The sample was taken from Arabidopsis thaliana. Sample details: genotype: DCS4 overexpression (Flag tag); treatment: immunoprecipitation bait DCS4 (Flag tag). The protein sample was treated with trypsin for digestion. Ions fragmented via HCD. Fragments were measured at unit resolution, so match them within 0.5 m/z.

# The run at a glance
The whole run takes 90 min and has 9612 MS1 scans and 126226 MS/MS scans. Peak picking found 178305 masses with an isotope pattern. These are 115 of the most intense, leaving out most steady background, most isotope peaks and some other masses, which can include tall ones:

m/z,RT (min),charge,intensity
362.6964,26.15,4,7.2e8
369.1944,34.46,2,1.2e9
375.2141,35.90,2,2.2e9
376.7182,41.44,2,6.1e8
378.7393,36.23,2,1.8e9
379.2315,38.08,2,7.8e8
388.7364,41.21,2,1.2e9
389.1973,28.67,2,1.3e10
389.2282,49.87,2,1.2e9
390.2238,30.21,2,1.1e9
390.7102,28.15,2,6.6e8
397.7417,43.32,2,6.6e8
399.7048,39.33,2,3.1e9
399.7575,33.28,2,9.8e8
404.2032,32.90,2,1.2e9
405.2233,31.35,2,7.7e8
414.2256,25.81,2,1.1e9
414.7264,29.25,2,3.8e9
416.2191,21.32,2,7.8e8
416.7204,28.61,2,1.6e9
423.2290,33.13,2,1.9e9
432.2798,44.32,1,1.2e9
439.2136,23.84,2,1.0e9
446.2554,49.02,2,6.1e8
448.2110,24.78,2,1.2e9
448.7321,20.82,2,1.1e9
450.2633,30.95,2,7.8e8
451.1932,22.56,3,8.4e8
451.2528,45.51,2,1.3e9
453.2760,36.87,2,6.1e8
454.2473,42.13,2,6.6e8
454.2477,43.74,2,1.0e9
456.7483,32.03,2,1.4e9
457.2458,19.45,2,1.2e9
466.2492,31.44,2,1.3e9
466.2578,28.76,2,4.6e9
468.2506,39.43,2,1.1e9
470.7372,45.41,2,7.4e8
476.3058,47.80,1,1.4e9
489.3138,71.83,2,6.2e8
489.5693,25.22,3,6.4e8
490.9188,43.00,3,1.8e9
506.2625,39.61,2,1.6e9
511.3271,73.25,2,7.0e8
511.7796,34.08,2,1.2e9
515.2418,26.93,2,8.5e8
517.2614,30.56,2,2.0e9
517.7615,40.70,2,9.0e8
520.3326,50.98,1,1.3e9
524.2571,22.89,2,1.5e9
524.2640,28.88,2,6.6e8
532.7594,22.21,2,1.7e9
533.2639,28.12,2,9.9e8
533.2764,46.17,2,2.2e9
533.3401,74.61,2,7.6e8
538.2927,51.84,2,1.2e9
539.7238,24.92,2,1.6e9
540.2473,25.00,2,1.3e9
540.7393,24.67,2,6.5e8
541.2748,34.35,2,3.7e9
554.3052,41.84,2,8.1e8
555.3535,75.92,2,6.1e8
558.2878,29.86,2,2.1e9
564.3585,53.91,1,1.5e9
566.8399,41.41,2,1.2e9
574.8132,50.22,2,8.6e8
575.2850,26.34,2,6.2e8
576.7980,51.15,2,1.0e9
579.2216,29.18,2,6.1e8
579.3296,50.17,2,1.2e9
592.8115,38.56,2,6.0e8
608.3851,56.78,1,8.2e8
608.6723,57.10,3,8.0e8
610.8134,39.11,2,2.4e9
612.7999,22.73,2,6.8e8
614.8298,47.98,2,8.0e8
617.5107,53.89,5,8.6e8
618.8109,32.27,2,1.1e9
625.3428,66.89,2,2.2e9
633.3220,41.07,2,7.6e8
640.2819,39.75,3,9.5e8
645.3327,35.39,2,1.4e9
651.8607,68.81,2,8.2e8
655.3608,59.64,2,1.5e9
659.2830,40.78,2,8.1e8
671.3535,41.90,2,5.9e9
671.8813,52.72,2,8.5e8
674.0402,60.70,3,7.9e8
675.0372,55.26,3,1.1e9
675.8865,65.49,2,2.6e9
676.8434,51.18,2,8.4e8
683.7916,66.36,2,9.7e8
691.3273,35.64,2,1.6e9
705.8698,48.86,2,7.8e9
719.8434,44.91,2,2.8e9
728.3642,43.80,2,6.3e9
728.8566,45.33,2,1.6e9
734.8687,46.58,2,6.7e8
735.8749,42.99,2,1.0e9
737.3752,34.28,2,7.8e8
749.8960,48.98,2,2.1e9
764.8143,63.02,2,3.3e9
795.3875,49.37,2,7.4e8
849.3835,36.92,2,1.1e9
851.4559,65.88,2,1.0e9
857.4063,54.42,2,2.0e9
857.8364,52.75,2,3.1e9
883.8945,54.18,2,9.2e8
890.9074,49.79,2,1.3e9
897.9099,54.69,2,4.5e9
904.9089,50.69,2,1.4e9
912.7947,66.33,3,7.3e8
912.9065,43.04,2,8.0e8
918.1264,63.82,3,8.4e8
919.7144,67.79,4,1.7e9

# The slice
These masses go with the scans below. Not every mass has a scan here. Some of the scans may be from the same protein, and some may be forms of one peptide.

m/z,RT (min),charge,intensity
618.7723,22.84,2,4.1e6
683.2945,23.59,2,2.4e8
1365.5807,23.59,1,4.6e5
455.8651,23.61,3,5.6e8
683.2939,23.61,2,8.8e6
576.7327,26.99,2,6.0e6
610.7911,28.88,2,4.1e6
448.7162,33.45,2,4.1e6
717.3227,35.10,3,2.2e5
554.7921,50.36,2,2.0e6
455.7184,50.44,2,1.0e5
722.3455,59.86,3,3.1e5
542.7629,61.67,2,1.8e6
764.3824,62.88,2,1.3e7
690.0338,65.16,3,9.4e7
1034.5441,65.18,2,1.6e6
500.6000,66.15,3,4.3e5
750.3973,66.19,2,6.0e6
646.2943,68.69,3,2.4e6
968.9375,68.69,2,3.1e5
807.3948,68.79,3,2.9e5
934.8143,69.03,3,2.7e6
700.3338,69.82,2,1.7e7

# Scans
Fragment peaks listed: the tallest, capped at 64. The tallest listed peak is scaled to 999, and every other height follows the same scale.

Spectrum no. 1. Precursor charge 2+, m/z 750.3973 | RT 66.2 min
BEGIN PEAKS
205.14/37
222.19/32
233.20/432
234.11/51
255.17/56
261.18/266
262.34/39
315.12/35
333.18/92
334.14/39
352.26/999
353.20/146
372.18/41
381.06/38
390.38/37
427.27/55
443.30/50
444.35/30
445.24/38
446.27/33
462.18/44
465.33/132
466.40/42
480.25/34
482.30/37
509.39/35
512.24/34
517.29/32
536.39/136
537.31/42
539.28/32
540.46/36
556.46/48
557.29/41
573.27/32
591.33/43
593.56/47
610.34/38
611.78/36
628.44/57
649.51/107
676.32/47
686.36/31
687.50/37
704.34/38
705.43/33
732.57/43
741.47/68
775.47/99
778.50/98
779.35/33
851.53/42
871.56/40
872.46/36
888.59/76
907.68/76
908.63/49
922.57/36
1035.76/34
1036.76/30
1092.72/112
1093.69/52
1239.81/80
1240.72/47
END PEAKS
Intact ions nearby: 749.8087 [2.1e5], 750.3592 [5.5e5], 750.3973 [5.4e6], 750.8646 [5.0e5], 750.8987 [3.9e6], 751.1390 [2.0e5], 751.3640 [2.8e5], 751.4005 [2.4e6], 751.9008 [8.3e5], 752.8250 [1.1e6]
Labelled peaks:
255.17 y2
352.26 y3
536.39 y5
649.51 y6
778.50 y7
907.68 y8
1092.72 y10
1239.81 y11
261.18 b2
851.53 b7
390.38 b3-H2O
704.34 b6-H2O
233.20 a2
465.33 b4 or y4
741.47 precursor-H2O 2+
353.20 y3 M+1
537.31 y5 M+1
779.35 y7 M+1
908.63 y8 M+1
1093.69 y10 M+1
1240.72 y11 M+1
Interpretation: LFFGQEEIAIPVH
Assignment confidence: 99%

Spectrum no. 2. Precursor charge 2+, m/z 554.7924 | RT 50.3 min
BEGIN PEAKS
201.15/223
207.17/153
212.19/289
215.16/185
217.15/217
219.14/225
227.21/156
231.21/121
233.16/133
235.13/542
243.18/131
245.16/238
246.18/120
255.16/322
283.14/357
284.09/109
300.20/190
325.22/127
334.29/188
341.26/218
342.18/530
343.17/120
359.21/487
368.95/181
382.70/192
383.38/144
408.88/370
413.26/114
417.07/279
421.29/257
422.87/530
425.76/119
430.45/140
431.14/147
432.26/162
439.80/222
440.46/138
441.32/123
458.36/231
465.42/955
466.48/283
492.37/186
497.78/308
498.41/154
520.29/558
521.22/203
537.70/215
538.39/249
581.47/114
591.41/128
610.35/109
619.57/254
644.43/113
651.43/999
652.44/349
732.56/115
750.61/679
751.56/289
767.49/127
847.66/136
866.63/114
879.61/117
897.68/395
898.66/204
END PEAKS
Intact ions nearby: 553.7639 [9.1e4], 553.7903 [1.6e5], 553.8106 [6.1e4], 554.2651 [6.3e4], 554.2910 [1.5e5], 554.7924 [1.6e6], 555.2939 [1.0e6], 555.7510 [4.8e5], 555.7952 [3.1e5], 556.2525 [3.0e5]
Labelled peaks:
231.21 y2
465.42 y4
651.43 y6
750.61 y7
897.68 y8
497.78 y9 2+
212.19 b2
359.21 b3
458.36 b4
644.43 b6
732.56 y7-H2O
879.61 y8-H2O
341.26 b3-H2O
342.18 b3-NH3
466.48 y4 M+1
652.44 y6 M+1
751.56 y7 M+1
898.66 y8 M+1
Interpretation: NPFVGEPHVL
Assignment confidence: 99%

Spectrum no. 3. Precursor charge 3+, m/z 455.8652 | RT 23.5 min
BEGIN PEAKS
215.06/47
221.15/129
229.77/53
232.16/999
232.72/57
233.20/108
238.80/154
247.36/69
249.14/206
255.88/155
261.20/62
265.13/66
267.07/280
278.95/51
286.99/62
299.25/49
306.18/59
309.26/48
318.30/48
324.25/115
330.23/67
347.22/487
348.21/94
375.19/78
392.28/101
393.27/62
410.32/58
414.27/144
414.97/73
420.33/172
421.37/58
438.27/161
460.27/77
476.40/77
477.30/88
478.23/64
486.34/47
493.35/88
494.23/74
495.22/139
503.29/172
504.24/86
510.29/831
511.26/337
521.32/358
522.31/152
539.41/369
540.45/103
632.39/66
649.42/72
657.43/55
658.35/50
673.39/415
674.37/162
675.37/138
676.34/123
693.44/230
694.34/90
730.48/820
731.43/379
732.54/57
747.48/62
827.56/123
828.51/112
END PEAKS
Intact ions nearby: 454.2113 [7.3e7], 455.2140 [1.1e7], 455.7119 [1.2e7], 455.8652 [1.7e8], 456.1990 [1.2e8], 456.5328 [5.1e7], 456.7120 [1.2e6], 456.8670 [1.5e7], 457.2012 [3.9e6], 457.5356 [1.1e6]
Labelled peaks:
232.16 y2
347.22 y3
510.29 y4
255.88 y4 2+
673.39 y5
730.48 y6
827.56 y7
414.27 y7 2+
267.07 b2
324.25 b3
438.27 b4
539.41 b5
693.44 b7
330.23 y3-NH3
493.35 y4-NH3
249.14 b2-H2O
306.18 b3-H2O
521.32 b5-H2O or y9 2+
511.26 y4 M+1
540.45 b5 M+1
674.37 y5 M+1
694.34 b7 M+1
731.43 y6 M+1
Interpretation: EHGNTPGYYDGR
Assignment confidence: 99%

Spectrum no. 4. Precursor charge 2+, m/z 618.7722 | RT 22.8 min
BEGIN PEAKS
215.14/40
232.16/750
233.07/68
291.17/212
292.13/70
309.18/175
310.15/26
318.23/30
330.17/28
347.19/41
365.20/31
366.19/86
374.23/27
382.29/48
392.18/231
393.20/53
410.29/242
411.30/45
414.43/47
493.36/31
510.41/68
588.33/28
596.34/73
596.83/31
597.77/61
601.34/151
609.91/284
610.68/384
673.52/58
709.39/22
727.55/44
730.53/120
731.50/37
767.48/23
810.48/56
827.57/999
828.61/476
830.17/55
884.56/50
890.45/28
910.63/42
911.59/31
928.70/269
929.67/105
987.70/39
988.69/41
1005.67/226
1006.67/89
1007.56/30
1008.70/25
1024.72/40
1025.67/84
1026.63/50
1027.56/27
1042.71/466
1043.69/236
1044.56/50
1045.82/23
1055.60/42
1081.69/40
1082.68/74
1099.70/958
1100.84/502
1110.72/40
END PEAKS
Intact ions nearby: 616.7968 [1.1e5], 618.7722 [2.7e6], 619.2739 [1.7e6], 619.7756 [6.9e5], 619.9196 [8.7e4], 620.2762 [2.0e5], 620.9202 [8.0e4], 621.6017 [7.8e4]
Relative to scan 3, this peptide measures about 129.04 Da lighter. The peaks in common include scan 3's y2, y3, y4, y5, y6, y7 and y7 2+. Shifted by that mass: that scan's b4 to 309.18 (b3 here), b5 to 410.29 (b4 here).
Labelled peaks:
232.16 y2
347.19 y3
510.41 y4
673.52 y5
730.53 y6
827.57 y7
414.43 y7 2+
928.70 y8
1042.71 y9
1099.70 y10
309.18 b3
410.29 b4
727.55 b7
890.45 b8
1005.67 b9
493.36 y4-NH3
810.48 y7-NH3
910.63 y8-H2O
1024.72 y9-H2O
1025.67 y9-NH3
1081.69 y10-H2O
1082.68 y10-NH3
291.17 b3-H2O
392.18 b4-H2O
709.39 b7-H2O
987.70 b9-H2O
988.69 b9-NH3
382.29 a4
609.91 precursor-H2O 2+
411.30 b4 M+1
731.50 y6 M+1
828.61 y7 M+1
929.67 y8 M+1
1006.67 b9 M+1
1026.63 y9-NH3 M+1
1043.69 y9 M+1
1100.84 y10 M+1
Interpretation: HGNTPGYYDGR
Assignment confidence: 99%

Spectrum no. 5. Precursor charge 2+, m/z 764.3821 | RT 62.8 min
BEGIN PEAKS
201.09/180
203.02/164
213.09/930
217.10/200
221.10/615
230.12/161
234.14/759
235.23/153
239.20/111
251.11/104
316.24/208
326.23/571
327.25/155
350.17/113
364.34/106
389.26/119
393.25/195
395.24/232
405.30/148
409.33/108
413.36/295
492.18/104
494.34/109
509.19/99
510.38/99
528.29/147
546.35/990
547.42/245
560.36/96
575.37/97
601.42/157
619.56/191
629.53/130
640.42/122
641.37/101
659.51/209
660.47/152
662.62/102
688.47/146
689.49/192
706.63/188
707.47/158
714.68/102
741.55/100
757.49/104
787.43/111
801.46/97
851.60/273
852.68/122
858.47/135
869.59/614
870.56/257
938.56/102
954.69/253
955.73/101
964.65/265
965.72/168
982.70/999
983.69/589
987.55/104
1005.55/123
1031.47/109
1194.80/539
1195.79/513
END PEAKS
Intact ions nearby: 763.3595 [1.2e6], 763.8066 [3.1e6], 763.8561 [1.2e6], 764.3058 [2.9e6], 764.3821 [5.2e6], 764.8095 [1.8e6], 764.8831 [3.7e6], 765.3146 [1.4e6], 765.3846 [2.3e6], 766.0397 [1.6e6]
Labelled peaks:
221.10 y2
546.35 y5
659.51 y6
405.30 b3
619.56 b5
706.63 b6
869.59 b7
982.70 b8
1194.80 b10
601.42 b5-H2O
688.47 b6-H2O
689.49 b6-NH3
851.60 b7-H2O
964.65 b8-H2O
954.69 a8
547.42 y5 M+1
852.68 b7-H2O M+1
870.56 b7 M+1
965.72 b8-H2O M+1
983.69 b8 M+1
1195.79 b10 M+1
Interpretation: KFETLSYLPDLSD
Assignment confidence: 99%

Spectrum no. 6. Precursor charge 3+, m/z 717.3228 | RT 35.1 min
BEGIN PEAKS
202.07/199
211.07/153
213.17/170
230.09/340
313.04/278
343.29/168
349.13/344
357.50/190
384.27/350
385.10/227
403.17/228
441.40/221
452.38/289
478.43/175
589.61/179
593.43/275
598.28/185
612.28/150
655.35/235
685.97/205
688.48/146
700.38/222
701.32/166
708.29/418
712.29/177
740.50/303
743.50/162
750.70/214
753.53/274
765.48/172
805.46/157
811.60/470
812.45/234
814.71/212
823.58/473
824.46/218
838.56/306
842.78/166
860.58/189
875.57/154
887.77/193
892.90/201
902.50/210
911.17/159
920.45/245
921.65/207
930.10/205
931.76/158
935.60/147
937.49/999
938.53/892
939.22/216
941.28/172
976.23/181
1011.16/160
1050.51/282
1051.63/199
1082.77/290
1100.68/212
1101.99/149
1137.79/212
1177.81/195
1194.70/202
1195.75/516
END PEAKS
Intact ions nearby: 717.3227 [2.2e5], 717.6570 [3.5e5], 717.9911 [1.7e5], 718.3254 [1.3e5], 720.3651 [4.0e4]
Labelled peaks:
349.13 y3
478.43 y4
593.43 y5
708.29 y6
823.58 y7
937.49 y8
1050.51 y9
1194.70 y11
230.09 b2
740.50 b7
1100.68 b11
805.46 y7-H2O
920.45 y8-NH3
213.17 b2-NH3
384.27 b4-H2O
655.35 y12 2+ or b13-H2O 2+
824.46 y7 M+1
1051.63 y9 M+1
Interpretation: NDTAKPLTN(+0.98)GSLNDDDEAMK
Assignment confidence: 80%
Also possible: NDTAKPLTNGSLN(+0.98)DDDEAMK 10%
These differ only in where the modification sits.

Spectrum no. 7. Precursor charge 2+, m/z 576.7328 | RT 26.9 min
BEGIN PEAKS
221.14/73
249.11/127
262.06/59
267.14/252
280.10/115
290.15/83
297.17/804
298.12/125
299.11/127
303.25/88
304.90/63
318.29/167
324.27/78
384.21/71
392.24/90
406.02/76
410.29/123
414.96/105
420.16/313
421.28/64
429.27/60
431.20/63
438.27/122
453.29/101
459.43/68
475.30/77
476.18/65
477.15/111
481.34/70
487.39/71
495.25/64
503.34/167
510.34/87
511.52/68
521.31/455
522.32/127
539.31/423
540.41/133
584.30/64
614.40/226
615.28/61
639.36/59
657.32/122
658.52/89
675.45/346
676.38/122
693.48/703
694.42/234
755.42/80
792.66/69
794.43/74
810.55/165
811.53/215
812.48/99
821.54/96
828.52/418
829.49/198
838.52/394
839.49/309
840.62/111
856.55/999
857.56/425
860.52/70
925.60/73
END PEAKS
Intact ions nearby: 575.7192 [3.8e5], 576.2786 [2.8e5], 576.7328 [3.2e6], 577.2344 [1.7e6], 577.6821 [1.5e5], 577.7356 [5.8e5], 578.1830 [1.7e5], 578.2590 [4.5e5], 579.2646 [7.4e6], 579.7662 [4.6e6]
Against scan 3, this peptide measures about 213.12 Da lighter. The peaks in common include that scan's b2, b3, b4, b5 and b7. Shifted by that mass: that scan's y4 to 297.17 (y2 here), y7 to 614.40 (y5 here).
Labelled peaks:
297.17 y2
614.40 y5
829.49 y7
267.14 b2
324.27 b3
438.27 b4
539.31 b5
693.48 b7
856.55 b8
510.34 b9 2+
521.31 b5-H2O
675.45 b7-H2O
838.52 b8-H2O
410.29 a4
540.41 b5 M+1
615.28 y5 M+1
694.42 b7 M+1
857.56 b8 M+1
Interpretation: EHGNTPGYYD
Assignment confidence: 99%

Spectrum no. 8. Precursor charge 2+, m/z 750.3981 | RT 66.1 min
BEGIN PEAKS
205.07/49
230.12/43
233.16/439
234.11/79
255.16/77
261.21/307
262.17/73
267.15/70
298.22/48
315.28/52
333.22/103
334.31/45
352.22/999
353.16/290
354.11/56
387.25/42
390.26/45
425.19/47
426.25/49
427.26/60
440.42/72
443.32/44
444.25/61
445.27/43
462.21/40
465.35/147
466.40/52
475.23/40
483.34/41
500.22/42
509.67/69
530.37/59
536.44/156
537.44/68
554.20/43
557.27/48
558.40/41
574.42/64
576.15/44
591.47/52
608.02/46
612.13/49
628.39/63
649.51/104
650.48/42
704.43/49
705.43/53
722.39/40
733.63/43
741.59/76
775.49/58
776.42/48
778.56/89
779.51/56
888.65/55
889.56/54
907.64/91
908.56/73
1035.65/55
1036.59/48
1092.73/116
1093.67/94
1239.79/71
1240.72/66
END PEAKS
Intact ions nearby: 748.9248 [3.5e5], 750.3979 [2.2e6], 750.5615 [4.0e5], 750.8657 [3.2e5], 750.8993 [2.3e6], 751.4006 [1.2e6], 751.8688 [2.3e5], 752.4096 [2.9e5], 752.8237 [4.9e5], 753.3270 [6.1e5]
Same precursor as scan 1 and at about the same time. The peaks in common include that scan's y2, y3, y5, y6, y7, y8, y10 and y11.
Labelled peaks:
255.16 y2
352.22 y3
536.44 y5
649.51 y6
778.56 y7
907.64 y8
1092.73 y10
1239.79 y11
261.21 b2
722.39 b6
390.26 b3-H2O
704.43 b6-H2O
705.43 b6-NH3
233.16 a2
465.35 b4 or y4
741.59 precursor-H2O 2+
353.16 y3 M+1
537.44 y5 M+1
650.48 y6 M+1
779.51 y7 M+1
1093.67 y10 M+1
1240.72 y11 M+1
Interpretation: LFFGQEEIAIPVH
Assignment confidence: 99%

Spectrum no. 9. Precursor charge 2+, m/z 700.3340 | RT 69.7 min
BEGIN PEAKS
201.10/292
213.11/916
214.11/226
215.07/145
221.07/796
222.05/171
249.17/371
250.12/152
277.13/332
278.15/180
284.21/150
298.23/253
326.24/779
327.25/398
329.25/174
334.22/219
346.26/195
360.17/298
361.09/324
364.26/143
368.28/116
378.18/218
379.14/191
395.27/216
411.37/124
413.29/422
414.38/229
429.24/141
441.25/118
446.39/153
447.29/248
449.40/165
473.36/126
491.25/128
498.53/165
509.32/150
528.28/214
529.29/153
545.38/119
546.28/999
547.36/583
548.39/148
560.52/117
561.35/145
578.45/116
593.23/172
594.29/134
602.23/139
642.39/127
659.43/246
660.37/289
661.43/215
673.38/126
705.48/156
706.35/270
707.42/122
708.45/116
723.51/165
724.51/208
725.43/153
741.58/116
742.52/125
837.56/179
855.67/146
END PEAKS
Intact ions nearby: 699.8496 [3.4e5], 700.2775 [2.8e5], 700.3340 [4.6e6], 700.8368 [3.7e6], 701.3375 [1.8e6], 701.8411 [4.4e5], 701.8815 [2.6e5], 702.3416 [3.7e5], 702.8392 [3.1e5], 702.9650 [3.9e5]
Relative to scan 5, the neutral mass is about 128.10 Da lighter. Shared peaks include that scan's y2, y5 and y6. Shifted by that mass: that scan's b3 to 277.13 (b2 here), b5 to 491.25 (b4 here), b6 to 578.45 (b5 here).
Labelled peaks:
221.07 y2
334.22 y3
546.28 y5
659.43 y6
277.13 b2
378.18 b3
491.25 b4
578.45 b5
528.28 y5-H2O
360.17 b3-H2O
473.36 b4-H2O
249.17 a2
Interpretation: FETLSYLPDLSD
Assignment confidence: 99%

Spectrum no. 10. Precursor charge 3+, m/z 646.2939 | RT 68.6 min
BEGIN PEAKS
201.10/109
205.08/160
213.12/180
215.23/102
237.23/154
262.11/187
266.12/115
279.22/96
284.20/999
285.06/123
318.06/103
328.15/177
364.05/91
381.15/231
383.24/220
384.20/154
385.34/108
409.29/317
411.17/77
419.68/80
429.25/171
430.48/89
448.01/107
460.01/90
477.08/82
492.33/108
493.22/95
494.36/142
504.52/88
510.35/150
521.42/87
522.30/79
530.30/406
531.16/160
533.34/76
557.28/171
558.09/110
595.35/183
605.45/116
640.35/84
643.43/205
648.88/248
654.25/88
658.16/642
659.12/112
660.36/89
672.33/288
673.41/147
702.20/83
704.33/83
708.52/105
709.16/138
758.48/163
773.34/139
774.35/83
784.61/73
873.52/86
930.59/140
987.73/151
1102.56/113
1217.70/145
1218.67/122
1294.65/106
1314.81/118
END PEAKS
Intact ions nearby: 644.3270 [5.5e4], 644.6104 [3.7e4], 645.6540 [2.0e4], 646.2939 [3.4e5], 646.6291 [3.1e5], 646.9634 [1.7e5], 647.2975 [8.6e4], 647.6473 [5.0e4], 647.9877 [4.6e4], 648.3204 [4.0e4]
Labelled peaks:
284.20 y2
383.24 y3
530.30 y4
643.43 y5
758.48 y6
873.52 y7
930.59 y8
1102.56 y10
1217.70 y11
658.16 y12 2+
708.52 y13 2+
205.08 b2
262.11 b3
409.29 b4
522.30 b5
504.52 b10 2+
1294.65 b13
704.33 b14 2+
605.45 b6-H2O
595.35 a6
494.36 y9 2+ or a5
640.35 precursor-H2O 3+
531.16 y4 M+1
1218.67 y11 M+1
Interpretation: GFGFITPDDGGDDLFVHQ
Assignment confidence: 99%

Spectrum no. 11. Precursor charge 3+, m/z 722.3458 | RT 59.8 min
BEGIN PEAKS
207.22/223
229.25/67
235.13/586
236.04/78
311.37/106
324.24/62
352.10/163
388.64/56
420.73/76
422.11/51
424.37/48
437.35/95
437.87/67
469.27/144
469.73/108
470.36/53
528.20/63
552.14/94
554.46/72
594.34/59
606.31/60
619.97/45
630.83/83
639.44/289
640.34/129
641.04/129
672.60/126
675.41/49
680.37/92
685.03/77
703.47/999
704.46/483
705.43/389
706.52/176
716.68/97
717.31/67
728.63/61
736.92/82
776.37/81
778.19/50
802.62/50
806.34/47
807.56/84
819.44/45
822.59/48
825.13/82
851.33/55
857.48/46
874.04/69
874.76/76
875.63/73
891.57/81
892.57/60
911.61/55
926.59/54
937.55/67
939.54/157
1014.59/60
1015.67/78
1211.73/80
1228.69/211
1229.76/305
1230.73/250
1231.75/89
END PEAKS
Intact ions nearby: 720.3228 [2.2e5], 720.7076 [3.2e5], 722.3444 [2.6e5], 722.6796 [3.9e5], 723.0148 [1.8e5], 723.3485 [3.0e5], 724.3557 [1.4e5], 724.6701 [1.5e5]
Labelled peaks:
606.31 y5
703.47 y6
937.55 y8
469.27 y8 2+
630.83 y11 2+
778.19 y13 2+
806.34 y14 2+
554.46 b5
1228.69 b11
939.54 b17 2+
207.22 b2-H2O
594.34 b6-NH3
716.68 precursor-H2O 3+
Interpretation: (-17.03)-QLLDTGFFHADPHPGNM(+15.99)IR
Assignment confidence: 99%

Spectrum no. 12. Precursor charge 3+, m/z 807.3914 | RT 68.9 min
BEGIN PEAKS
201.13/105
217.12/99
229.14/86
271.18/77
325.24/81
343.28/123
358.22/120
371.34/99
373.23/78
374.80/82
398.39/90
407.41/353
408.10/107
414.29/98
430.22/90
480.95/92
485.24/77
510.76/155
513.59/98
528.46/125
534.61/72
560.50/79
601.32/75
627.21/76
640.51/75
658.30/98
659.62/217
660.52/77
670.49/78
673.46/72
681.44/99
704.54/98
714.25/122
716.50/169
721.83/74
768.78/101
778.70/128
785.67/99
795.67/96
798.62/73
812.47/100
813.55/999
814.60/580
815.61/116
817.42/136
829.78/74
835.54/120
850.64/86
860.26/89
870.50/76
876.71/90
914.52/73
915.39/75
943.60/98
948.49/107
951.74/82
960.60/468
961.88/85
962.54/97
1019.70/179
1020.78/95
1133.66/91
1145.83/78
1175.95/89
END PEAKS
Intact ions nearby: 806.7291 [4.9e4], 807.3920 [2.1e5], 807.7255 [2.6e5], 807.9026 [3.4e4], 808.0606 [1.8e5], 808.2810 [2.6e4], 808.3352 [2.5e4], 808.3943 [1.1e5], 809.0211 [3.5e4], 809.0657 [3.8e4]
Labelled peaks:
271.18 y2
358.22 y3
659.62 y6
716.50 y7
813.55 y8
407.41 y8 2+
960.60 y9
480.95 y9 2+
201.13 b2
373.23 b4
778.70 b7
835.54 b8
948.49 b9
1019.70 b10
681.44 b14 2+
795.67 b16-H2O 2+ or y8-H2O
660.52 y6 M+1
814.60 y8 M+1
1020.78 b10 M+1
Interpretation: VTDGIYEGIAIGGDVFPGSTLSDH
Assignment confidence: 99%

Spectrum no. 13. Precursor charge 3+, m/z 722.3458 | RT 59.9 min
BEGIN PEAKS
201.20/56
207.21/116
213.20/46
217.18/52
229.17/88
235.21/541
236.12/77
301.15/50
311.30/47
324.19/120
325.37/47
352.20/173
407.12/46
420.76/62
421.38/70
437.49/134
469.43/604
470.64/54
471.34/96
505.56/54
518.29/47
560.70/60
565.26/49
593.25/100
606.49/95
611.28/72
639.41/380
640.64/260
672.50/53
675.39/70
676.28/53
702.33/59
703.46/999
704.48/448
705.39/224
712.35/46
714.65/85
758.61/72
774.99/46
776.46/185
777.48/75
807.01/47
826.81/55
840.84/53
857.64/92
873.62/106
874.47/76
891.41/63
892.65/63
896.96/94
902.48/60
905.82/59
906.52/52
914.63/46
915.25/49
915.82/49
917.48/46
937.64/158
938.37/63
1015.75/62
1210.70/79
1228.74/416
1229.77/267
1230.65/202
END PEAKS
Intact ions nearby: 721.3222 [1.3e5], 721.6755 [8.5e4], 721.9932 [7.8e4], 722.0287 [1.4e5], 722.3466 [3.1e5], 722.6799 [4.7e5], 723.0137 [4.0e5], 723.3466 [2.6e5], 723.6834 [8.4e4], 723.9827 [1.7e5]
Same precursor as scan 11 and at about the same time. Recurring here: that scan's b11, y5, y6, y8 and y8 2+.
Labelled peaks:
606.49 y5
703.46 y6
937.64 y8
469.43 y8 2+
914.63 y16 2+
758.61 b7
1228.74 b11
207.21 b2-H2O
1210.70 b11-H2O
1229.77 b11 M+1
Interpretation: (-17.03)-QLLDTGFFHADPHPGNM(+15.99)IR
Assignment confidence: 90%

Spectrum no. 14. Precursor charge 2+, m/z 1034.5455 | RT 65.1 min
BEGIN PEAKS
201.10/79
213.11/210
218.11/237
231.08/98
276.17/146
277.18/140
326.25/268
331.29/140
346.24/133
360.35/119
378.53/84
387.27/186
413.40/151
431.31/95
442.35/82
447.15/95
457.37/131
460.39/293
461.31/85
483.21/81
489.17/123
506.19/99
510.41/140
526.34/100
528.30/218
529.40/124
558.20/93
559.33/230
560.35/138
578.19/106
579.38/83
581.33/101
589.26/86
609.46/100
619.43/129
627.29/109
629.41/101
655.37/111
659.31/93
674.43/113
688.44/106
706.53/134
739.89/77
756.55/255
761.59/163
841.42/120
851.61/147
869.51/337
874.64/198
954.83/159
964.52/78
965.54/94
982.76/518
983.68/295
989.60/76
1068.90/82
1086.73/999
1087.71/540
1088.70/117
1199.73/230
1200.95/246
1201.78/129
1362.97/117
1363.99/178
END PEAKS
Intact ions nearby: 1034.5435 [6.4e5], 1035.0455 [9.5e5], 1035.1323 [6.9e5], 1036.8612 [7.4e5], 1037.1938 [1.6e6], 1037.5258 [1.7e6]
Compared with scan 5, this peptide measures about 540.33 Da heavier. Recurring here: scan 5's b5, b6, b7 and b8. Shifted by that mass: scan 5's y2 to 761.59 (y7 here), y5 to 1086.73 (y10 here), y6 to 1199.73 (y11 here).
Labelled peaks:
218.11 y2
331.29 y3
460.39 y4
559.33 y5
674.43 y6
761.59 y7
874.64 y8
989.60 y9
1086.73 y10
1199.73 y11
1362.97 y12
276.17 b2
506.19 b4
619.43 b5
706.53 b6
869.51 b7
982.76 b8
201.10 y2-NH3
442.35 y4-H2O
387.27 b3-H2O
489.17 b4-NH3
688.44 b6-H2O
851.61 b7-H2O
964.52 b8-H2O
965.54 b8-NH3
841.42 a7
461.31 y4 M+1
983.68 b8 M+1
1087.71 y10 M+1
Interpretation: KFETLSYLPDLSDVELAK
Assignment confidence: 99%

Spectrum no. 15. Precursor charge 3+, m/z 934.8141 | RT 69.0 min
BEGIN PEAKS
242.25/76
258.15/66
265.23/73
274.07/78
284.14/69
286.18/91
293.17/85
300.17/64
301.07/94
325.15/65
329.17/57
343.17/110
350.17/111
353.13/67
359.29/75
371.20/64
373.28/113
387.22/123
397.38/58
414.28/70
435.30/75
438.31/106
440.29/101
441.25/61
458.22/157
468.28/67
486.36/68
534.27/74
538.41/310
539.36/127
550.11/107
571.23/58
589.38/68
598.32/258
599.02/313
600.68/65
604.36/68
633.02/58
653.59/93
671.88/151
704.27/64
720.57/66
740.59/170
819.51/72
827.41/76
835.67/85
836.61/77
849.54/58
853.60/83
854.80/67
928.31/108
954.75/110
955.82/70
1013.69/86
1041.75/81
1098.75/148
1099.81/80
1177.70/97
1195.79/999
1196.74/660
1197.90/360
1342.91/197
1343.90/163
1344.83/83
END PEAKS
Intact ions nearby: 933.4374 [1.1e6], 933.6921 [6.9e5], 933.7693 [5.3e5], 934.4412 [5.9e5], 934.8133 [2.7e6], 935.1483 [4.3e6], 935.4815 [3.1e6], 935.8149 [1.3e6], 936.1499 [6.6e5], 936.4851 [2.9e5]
Relative to scan 12, this peptide measures about 382.27 Da heavier. Recurring here: that scan's b4. Moved by the same mass: that scan's y2 to 653.59 (y5 here), y3 to 740.59 (y6 here), y6 to 1041.75 (y9 here), y7 to 1098.75 (y10 here), y8 to 1195.79 (y11 here).
Labelled peaks:
538.41 y4
653.59 y5
740.59 y6
853.60 y7
954.75 y8
1041.75 y9
1098.75 y10
550.11 y10 2+
1195.79 y11
1342.91 y12
928.31 y18 2+
373.28 b4
486.36 b5
1177.70 y11-H2O
835.67 y7-H2O or b8
539.36 y4 M+1
955.82 y8 M+1
1099.81 y10 M+1
1196.74 y11 M+1
1343.90 y12 M+1
Interpretation: VTDGIYEGIAIGGDVFPGSTLSDHILR
Assignment confidence: 99%

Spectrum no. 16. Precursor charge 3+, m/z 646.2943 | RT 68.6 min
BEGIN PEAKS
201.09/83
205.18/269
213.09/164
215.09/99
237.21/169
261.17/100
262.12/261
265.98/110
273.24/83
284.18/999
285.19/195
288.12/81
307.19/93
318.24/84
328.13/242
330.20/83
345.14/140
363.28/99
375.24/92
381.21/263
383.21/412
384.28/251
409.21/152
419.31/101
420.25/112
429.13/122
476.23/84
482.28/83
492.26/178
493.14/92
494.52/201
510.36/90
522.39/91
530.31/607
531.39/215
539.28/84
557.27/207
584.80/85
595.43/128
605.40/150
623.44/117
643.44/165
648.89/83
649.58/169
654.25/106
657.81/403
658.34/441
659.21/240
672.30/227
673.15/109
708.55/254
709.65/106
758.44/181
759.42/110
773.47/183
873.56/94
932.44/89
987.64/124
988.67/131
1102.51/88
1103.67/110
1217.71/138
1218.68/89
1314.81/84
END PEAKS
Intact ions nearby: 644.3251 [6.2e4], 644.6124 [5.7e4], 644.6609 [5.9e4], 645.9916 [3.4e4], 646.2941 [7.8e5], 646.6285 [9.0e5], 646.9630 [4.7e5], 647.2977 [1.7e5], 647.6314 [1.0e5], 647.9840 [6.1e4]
The same precursor as scan 10 and at about the same time. The peaks in common include that scan's y3, y4, y5, y6, y7, y10, y12 2+ and y13 2+.
Labelled peaks:
284.18 y2
383.21 y3
530.31 y4
643.44 y5
758.44 y6
873.56 y7
494.52 y9 2+
1102.51 y10
657.81 y12 2+
708.55 y13 2+
205.18 b2
262.12 b3
409.21 b4
522.39 b5
623.44 b6
605.40 b6-H2O
381.21 a4
531.39 y4 M+1
759.42 y6 M+1
Interpretation: GFGFITPDDGGDDLFVHQ
Assignment confidence: 99%

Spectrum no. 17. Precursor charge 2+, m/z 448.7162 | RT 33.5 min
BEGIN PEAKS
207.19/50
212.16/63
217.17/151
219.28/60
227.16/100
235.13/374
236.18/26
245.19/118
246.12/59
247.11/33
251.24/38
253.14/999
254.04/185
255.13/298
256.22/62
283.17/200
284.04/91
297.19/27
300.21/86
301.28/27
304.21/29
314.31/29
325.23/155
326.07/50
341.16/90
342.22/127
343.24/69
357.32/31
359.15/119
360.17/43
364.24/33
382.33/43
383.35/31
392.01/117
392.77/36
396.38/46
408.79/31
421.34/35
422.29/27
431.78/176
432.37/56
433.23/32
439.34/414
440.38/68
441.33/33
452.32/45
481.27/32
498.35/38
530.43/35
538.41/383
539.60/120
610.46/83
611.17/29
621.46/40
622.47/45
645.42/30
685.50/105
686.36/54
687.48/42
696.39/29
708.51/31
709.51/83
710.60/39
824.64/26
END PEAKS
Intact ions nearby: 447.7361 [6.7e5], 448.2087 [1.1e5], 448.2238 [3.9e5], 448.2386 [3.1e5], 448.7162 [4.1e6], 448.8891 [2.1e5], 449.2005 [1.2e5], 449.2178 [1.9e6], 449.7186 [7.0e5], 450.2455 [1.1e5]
Compared with scan 2, this peptide measures about 212.15 Da lighter. Shared peaks include scan 2's b2 and b3. Moved by the same mass, divided by the ion's charge: that scan's y4 to 253.14 (y2 here), y6 to 439.34 (y4 here), y7 to 538.41 (y5 here), y8 to 685.50 (y6 here), y9 2+ to 392.01 (y7 2+ here).
Labelled peaks:
253.14 y2
382.33 y3
439.34 y4
538.41 y5
685.50 y6
392.01 y7 2+
212.16 b2
359.15 b3
235.13 y2-H2O
364.24 y3-H2O
421.34 y4-H2O
341.16 b3-H2O
342.22 b3-NH3
498.35 b5-NH3
539.60 y5 M+1
686.36 y6 M+1
Interpretation: NPFVGEPH
Assignment confidence: 99%

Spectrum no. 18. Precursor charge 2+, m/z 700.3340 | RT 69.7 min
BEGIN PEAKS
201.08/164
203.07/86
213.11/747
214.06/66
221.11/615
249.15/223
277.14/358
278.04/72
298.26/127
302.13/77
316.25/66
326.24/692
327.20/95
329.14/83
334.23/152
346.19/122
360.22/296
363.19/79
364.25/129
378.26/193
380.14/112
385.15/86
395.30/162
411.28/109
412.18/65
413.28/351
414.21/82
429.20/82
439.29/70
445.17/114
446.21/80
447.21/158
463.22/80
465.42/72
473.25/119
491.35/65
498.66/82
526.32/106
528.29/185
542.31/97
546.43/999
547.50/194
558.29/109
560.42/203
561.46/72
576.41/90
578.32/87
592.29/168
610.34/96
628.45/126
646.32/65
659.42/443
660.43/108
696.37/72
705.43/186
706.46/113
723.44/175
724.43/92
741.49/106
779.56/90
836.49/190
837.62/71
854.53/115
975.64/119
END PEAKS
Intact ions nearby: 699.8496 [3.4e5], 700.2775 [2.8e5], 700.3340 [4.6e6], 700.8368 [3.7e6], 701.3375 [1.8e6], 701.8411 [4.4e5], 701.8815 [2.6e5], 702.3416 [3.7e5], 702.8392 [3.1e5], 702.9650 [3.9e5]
Same precursor as scan 9 and at about the same time. The peaks in common include that scan's b2, b3, b4, b5, y2, y3, y5 and y6.
Labelled peaks:
221.11 y2
334.23 y3
546.43 y5
659.42 y6
277.14 b2
378.26 b3
491.35 b4
578.32 b5
741.49 b6
854.53 b7
316.25 y3-H2O
528.29 y5-H2O
360.22 b3-H2O
473.25 b4-H2O
560.42 b5-H2O
723.44 b6-H2O
836.49 b7-H2O
249.15 a2
463.22 a4
547.50 y5 M+1
561.46 b5-H2O M+1
660.43 y6 M+1
724.43 b6-H2O M+1
837.62 b7-H2O M+1
Interpretation: FETLSYLPDLSD
Assignment confidence: 99%

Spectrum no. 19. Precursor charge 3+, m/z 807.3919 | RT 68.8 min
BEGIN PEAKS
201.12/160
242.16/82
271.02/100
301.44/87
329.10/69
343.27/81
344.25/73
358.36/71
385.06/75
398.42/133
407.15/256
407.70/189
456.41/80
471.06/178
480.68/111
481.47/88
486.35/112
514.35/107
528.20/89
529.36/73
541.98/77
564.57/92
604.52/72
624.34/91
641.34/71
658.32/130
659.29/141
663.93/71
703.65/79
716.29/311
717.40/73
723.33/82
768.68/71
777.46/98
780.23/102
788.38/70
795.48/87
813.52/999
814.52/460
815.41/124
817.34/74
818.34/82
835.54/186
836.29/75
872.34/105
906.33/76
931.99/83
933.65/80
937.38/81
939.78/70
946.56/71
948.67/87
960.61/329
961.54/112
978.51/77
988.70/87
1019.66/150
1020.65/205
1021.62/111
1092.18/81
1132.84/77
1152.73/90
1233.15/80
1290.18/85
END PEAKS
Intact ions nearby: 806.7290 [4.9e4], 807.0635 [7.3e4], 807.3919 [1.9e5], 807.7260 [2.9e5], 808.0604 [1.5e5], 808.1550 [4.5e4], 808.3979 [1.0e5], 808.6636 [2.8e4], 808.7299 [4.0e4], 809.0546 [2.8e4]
Same precursor as scan 12 and at about the same time. The peaks in common include that scan's y2, y3, y6, y7, y8, y8 2+, y9 and y9 2+.
Labelled peaks:
271.02 y2
358.36 y3
471.06 y4
659.29 y6
716.29 y7
813.52 y8
407.15 y8 2+
960.61 y9
480.68 y9 2+
201.12 b2
486.35 b5
835.54 b8
948.67 b9
1019.66 b10
641.34 y6-H2O
817.34 b8-H2O
795.48 y8-H2O or b16-H2O 2+
717.40 y7 M+1
814.52 y8 M+1
961.54 y9 M+1
Interpretation: VTDGIYEGIAIGGDVFPGSTLSDH
Assignment confidence: 99%

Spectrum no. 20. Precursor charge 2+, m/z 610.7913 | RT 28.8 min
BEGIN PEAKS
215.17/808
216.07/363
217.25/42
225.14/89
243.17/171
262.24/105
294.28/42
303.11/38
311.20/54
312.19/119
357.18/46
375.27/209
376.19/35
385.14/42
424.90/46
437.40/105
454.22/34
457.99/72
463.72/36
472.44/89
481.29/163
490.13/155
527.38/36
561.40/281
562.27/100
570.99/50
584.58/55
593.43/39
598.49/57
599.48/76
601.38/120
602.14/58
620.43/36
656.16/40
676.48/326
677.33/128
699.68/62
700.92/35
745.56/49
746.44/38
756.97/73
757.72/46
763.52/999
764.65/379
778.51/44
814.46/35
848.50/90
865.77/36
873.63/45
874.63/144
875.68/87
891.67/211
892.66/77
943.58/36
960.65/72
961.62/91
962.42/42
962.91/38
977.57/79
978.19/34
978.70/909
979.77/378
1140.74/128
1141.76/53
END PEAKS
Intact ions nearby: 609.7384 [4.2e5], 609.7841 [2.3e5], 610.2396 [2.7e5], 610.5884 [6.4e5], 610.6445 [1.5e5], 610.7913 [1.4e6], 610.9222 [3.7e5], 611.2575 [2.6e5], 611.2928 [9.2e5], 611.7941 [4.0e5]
Labelled peaks:
262.24 y2
375.27 y3
561.40 y5
676.48 y6
763.52 y7
891.67 y8
978.70 y9
243.17 b2
472.44 y4-H2O
745.56 y7-H2O
873.63 y8-H2O
437.40 y8-H2O 2+
960.65 y9-H2O
961.62 y9-NH3
225.14 b2-H2O
312.19 b3-H2O
527.38 b5-H2O
215.17 a2
490.13 y4 or y9 2+
376.19 y3 M+1
562.27 y5 M+1
677.33 y6 M+1
764.65 y7 M+1
892.66 y8 M+1
962.42 y9-NH3 M+1
979.77 y9 M+1
Interpretation: EISQSDADLSR
Assignment confidence: 99%

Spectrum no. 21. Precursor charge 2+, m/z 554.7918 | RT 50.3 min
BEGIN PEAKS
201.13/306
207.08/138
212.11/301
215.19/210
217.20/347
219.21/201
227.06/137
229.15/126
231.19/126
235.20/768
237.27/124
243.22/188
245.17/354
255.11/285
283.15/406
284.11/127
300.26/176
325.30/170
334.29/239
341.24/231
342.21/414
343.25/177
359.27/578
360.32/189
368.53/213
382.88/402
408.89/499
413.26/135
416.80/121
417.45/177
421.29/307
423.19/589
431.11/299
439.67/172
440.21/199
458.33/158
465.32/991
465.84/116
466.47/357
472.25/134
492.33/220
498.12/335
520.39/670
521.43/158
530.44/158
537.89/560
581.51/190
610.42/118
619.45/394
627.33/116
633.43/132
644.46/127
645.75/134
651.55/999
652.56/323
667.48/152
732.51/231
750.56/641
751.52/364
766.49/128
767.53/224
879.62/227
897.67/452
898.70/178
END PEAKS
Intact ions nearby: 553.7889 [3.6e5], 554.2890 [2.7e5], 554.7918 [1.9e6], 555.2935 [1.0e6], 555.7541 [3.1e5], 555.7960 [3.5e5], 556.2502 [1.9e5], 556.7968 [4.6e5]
The same precursor as scan 2 and at about the same time. The peaks in common include that scan's b4, b6, y2, y4, y6, y7, y8 and y9 2+.
Labelled peaks:
231.19 y2
368.53 y3
465.32 y4
651.55 y6
750.56 y7
897.67 y8
498.12 y9 2+
212.11 b2
359.27 b3
458.33 b4
644.46 b6
633.43 y6-H2O
732.51 y7-H2O
879.62 y8-H2O
341.24 b3-H2O
342.21 b3-NH3
627.33 b6-NH3
360.32 b3 M+1
652.56 y6 M+1
751.52 y7 M+1
898.70 y8 M+1
Interpretation: NPFVGEPHVL
Assignment confidence: 99%

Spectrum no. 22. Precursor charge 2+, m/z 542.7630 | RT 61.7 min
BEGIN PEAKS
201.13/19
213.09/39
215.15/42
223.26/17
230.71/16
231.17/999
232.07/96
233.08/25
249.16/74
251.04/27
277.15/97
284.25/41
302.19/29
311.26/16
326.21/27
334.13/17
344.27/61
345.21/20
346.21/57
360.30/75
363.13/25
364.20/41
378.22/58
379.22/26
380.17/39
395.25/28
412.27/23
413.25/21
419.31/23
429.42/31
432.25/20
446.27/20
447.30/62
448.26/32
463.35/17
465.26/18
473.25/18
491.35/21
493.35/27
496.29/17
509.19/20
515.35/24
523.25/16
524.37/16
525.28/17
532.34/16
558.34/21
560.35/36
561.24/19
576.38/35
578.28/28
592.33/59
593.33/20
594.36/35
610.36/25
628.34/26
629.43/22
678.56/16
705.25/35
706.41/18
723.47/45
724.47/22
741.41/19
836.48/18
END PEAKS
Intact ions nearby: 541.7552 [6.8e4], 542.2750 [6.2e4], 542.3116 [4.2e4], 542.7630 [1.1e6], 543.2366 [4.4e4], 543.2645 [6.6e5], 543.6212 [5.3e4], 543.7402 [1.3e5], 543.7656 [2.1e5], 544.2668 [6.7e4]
Relative to scan 9, this peptide measures about 315.14 Da lighter. Shared peaks include scan 9's b2, b3, b4 and b5. Shifted by that mass: that scan's y5 to 231.17 (y2 here), y6 to 344.27 (y3 here).
Labelled peaks:
231.17 y2
344.27 y3
594.36 y5
277.15 b2
378.22 b3
491.35 b4
578.28 b5
741.41 b6
213.09 y2-H2O
326.21 y3-H2O
576.38 y5-H2O
360.30 b3-H2O
560.35 b5-H2O
723.47 b6-H2O
249.16 a2
724.47 b6-H2O M+1
Interpretation: FETLSYLPD
Assignment confidence: 99%

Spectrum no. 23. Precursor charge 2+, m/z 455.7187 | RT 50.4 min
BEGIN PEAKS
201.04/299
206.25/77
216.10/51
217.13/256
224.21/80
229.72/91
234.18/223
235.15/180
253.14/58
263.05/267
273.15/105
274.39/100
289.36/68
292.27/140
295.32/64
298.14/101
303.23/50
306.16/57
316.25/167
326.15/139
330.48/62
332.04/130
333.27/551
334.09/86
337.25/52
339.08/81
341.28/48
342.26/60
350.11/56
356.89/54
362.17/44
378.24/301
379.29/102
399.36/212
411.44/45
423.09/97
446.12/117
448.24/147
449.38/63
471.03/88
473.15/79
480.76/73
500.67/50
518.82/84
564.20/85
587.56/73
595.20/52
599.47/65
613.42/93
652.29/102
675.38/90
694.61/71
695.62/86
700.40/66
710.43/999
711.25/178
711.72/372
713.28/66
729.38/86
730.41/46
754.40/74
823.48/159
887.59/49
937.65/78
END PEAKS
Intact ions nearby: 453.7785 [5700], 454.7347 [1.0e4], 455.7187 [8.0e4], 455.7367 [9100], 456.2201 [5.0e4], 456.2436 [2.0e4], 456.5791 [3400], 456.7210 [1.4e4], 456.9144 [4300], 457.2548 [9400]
Labelled peaks:
333.27 y2
448.24 y3
710.43 y5
823.48 y6
316.25 b3
298.14 b3-H2O or y4 2+
711.25 y5 M+1
Interpretation: SIDFDWK
Assignment confidence: 95%

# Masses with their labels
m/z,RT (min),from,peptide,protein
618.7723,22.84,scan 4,HGNTPGYYDGR,RBCS-2B (or a close relative)
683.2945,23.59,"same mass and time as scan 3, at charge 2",EHGNTPGYYDGR,RBCS-2B (or a close relative)
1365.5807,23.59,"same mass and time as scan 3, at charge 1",EHGNTPGYYDGR,RBCS-2B (or a close relative)
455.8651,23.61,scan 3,EHGNTPGYYDGR,RBCS-2B (or a close relative)
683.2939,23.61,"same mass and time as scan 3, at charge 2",EHGNTPGYYDGR,RBCS-2B (or a close relative)
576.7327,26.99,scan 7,EHGNTPGYYD,RBCS-2B (or a close relative)
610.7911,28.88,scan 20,EISQSDADLSR,PAO5
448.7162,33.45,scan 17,NPFVGEPH,Serine/threonine-protein phosphatase (A0A7G2EP35)
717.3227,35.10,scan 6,NDTAKPLTN(+0.98)GSLNDDDEAMK (site uncertain),PAO5
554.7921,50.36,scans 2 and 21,NPFVGEPHVL,Serine/threonine-protein phosphatase (A0A7G2EP35)
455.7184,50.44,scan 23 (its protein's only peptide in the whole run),SIDFDWK,PIP5K8 (rests on one peptide)
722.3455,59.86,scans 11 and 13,(-17.03)-QLLDTGFFHADPHPGNM(+15.99)IR,Protein kinase domain-containing protein (A0A384KHA5)
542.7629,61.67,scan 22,FETLSYLPD,RBCS-2B (or a close relative)
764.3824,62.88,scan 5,KFETLSYLPDLSD,RBCS-2B (or a close relative)
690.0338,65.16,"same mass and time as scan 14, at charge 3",KFETLSYLPDLSDVELAK,RBCS-2B (or a close relative)
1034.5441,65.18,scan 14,KFETLSYLPDLSDVELAK,RBCS-2B (or a close relative)
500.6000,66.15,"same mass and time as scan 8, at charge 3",LFFGQEEIAIPVH,ACLB-1 (or a close relative)
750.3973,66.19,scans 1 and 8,LFFGQEEIAIPVH,ACLB-1 (or a close relative)
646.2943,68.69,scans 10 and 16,GFGFITPDDGGDDLFVHQ,CSP2
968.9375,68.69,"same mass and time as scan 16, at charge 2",GFGFITPDDGGDDLFVHQ,CSP2
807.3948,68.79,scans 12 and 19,VTDGIYEGIAIGGDVFPGSTLSDH,ACLB-1 (or a close relative)
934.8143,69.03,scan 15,VTDGIYEGIAIGGDVFPGSTLSDHILR,ACLB-1 (or a close relative)
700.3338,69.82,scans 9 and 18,FETLSYLPDLSD,RBCS-2B (or a close relative)

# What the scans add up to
- Scans 1, 8, 12, 15 and 19: 3 peptides of ATP-citrate synthase beta chain protein 1 (ACLB-1, Q9C522). These scans cover residues 54-66 and 190-216 of its 608 residues. Each could also come from a close relative.
- Scans 2, 17 and 21: 2 peptides of Serine/threonine-protein phosphatase (AT9943_LOCUS11533, A0A7G2EP35). These scans cover residues 744-753 of its 1150 residues.
- Scans 3, 4, 5, 7, 9, 14, 18 and 22: 7 peptides of Ribulose bisphosphate carboxylase small subunit 2B, chloroplastic (RBCS-2B, P10797). These scans cover residues 66-83 and 109-120 of its 181 residues. Each could also come from a close relative.
- Scans 6 and 20: 2 peptides of Probable polyamine oxidase 5 (PAO5, Q9SU79). These scans cover residues 130-140 and 416-435 of its 533 residues.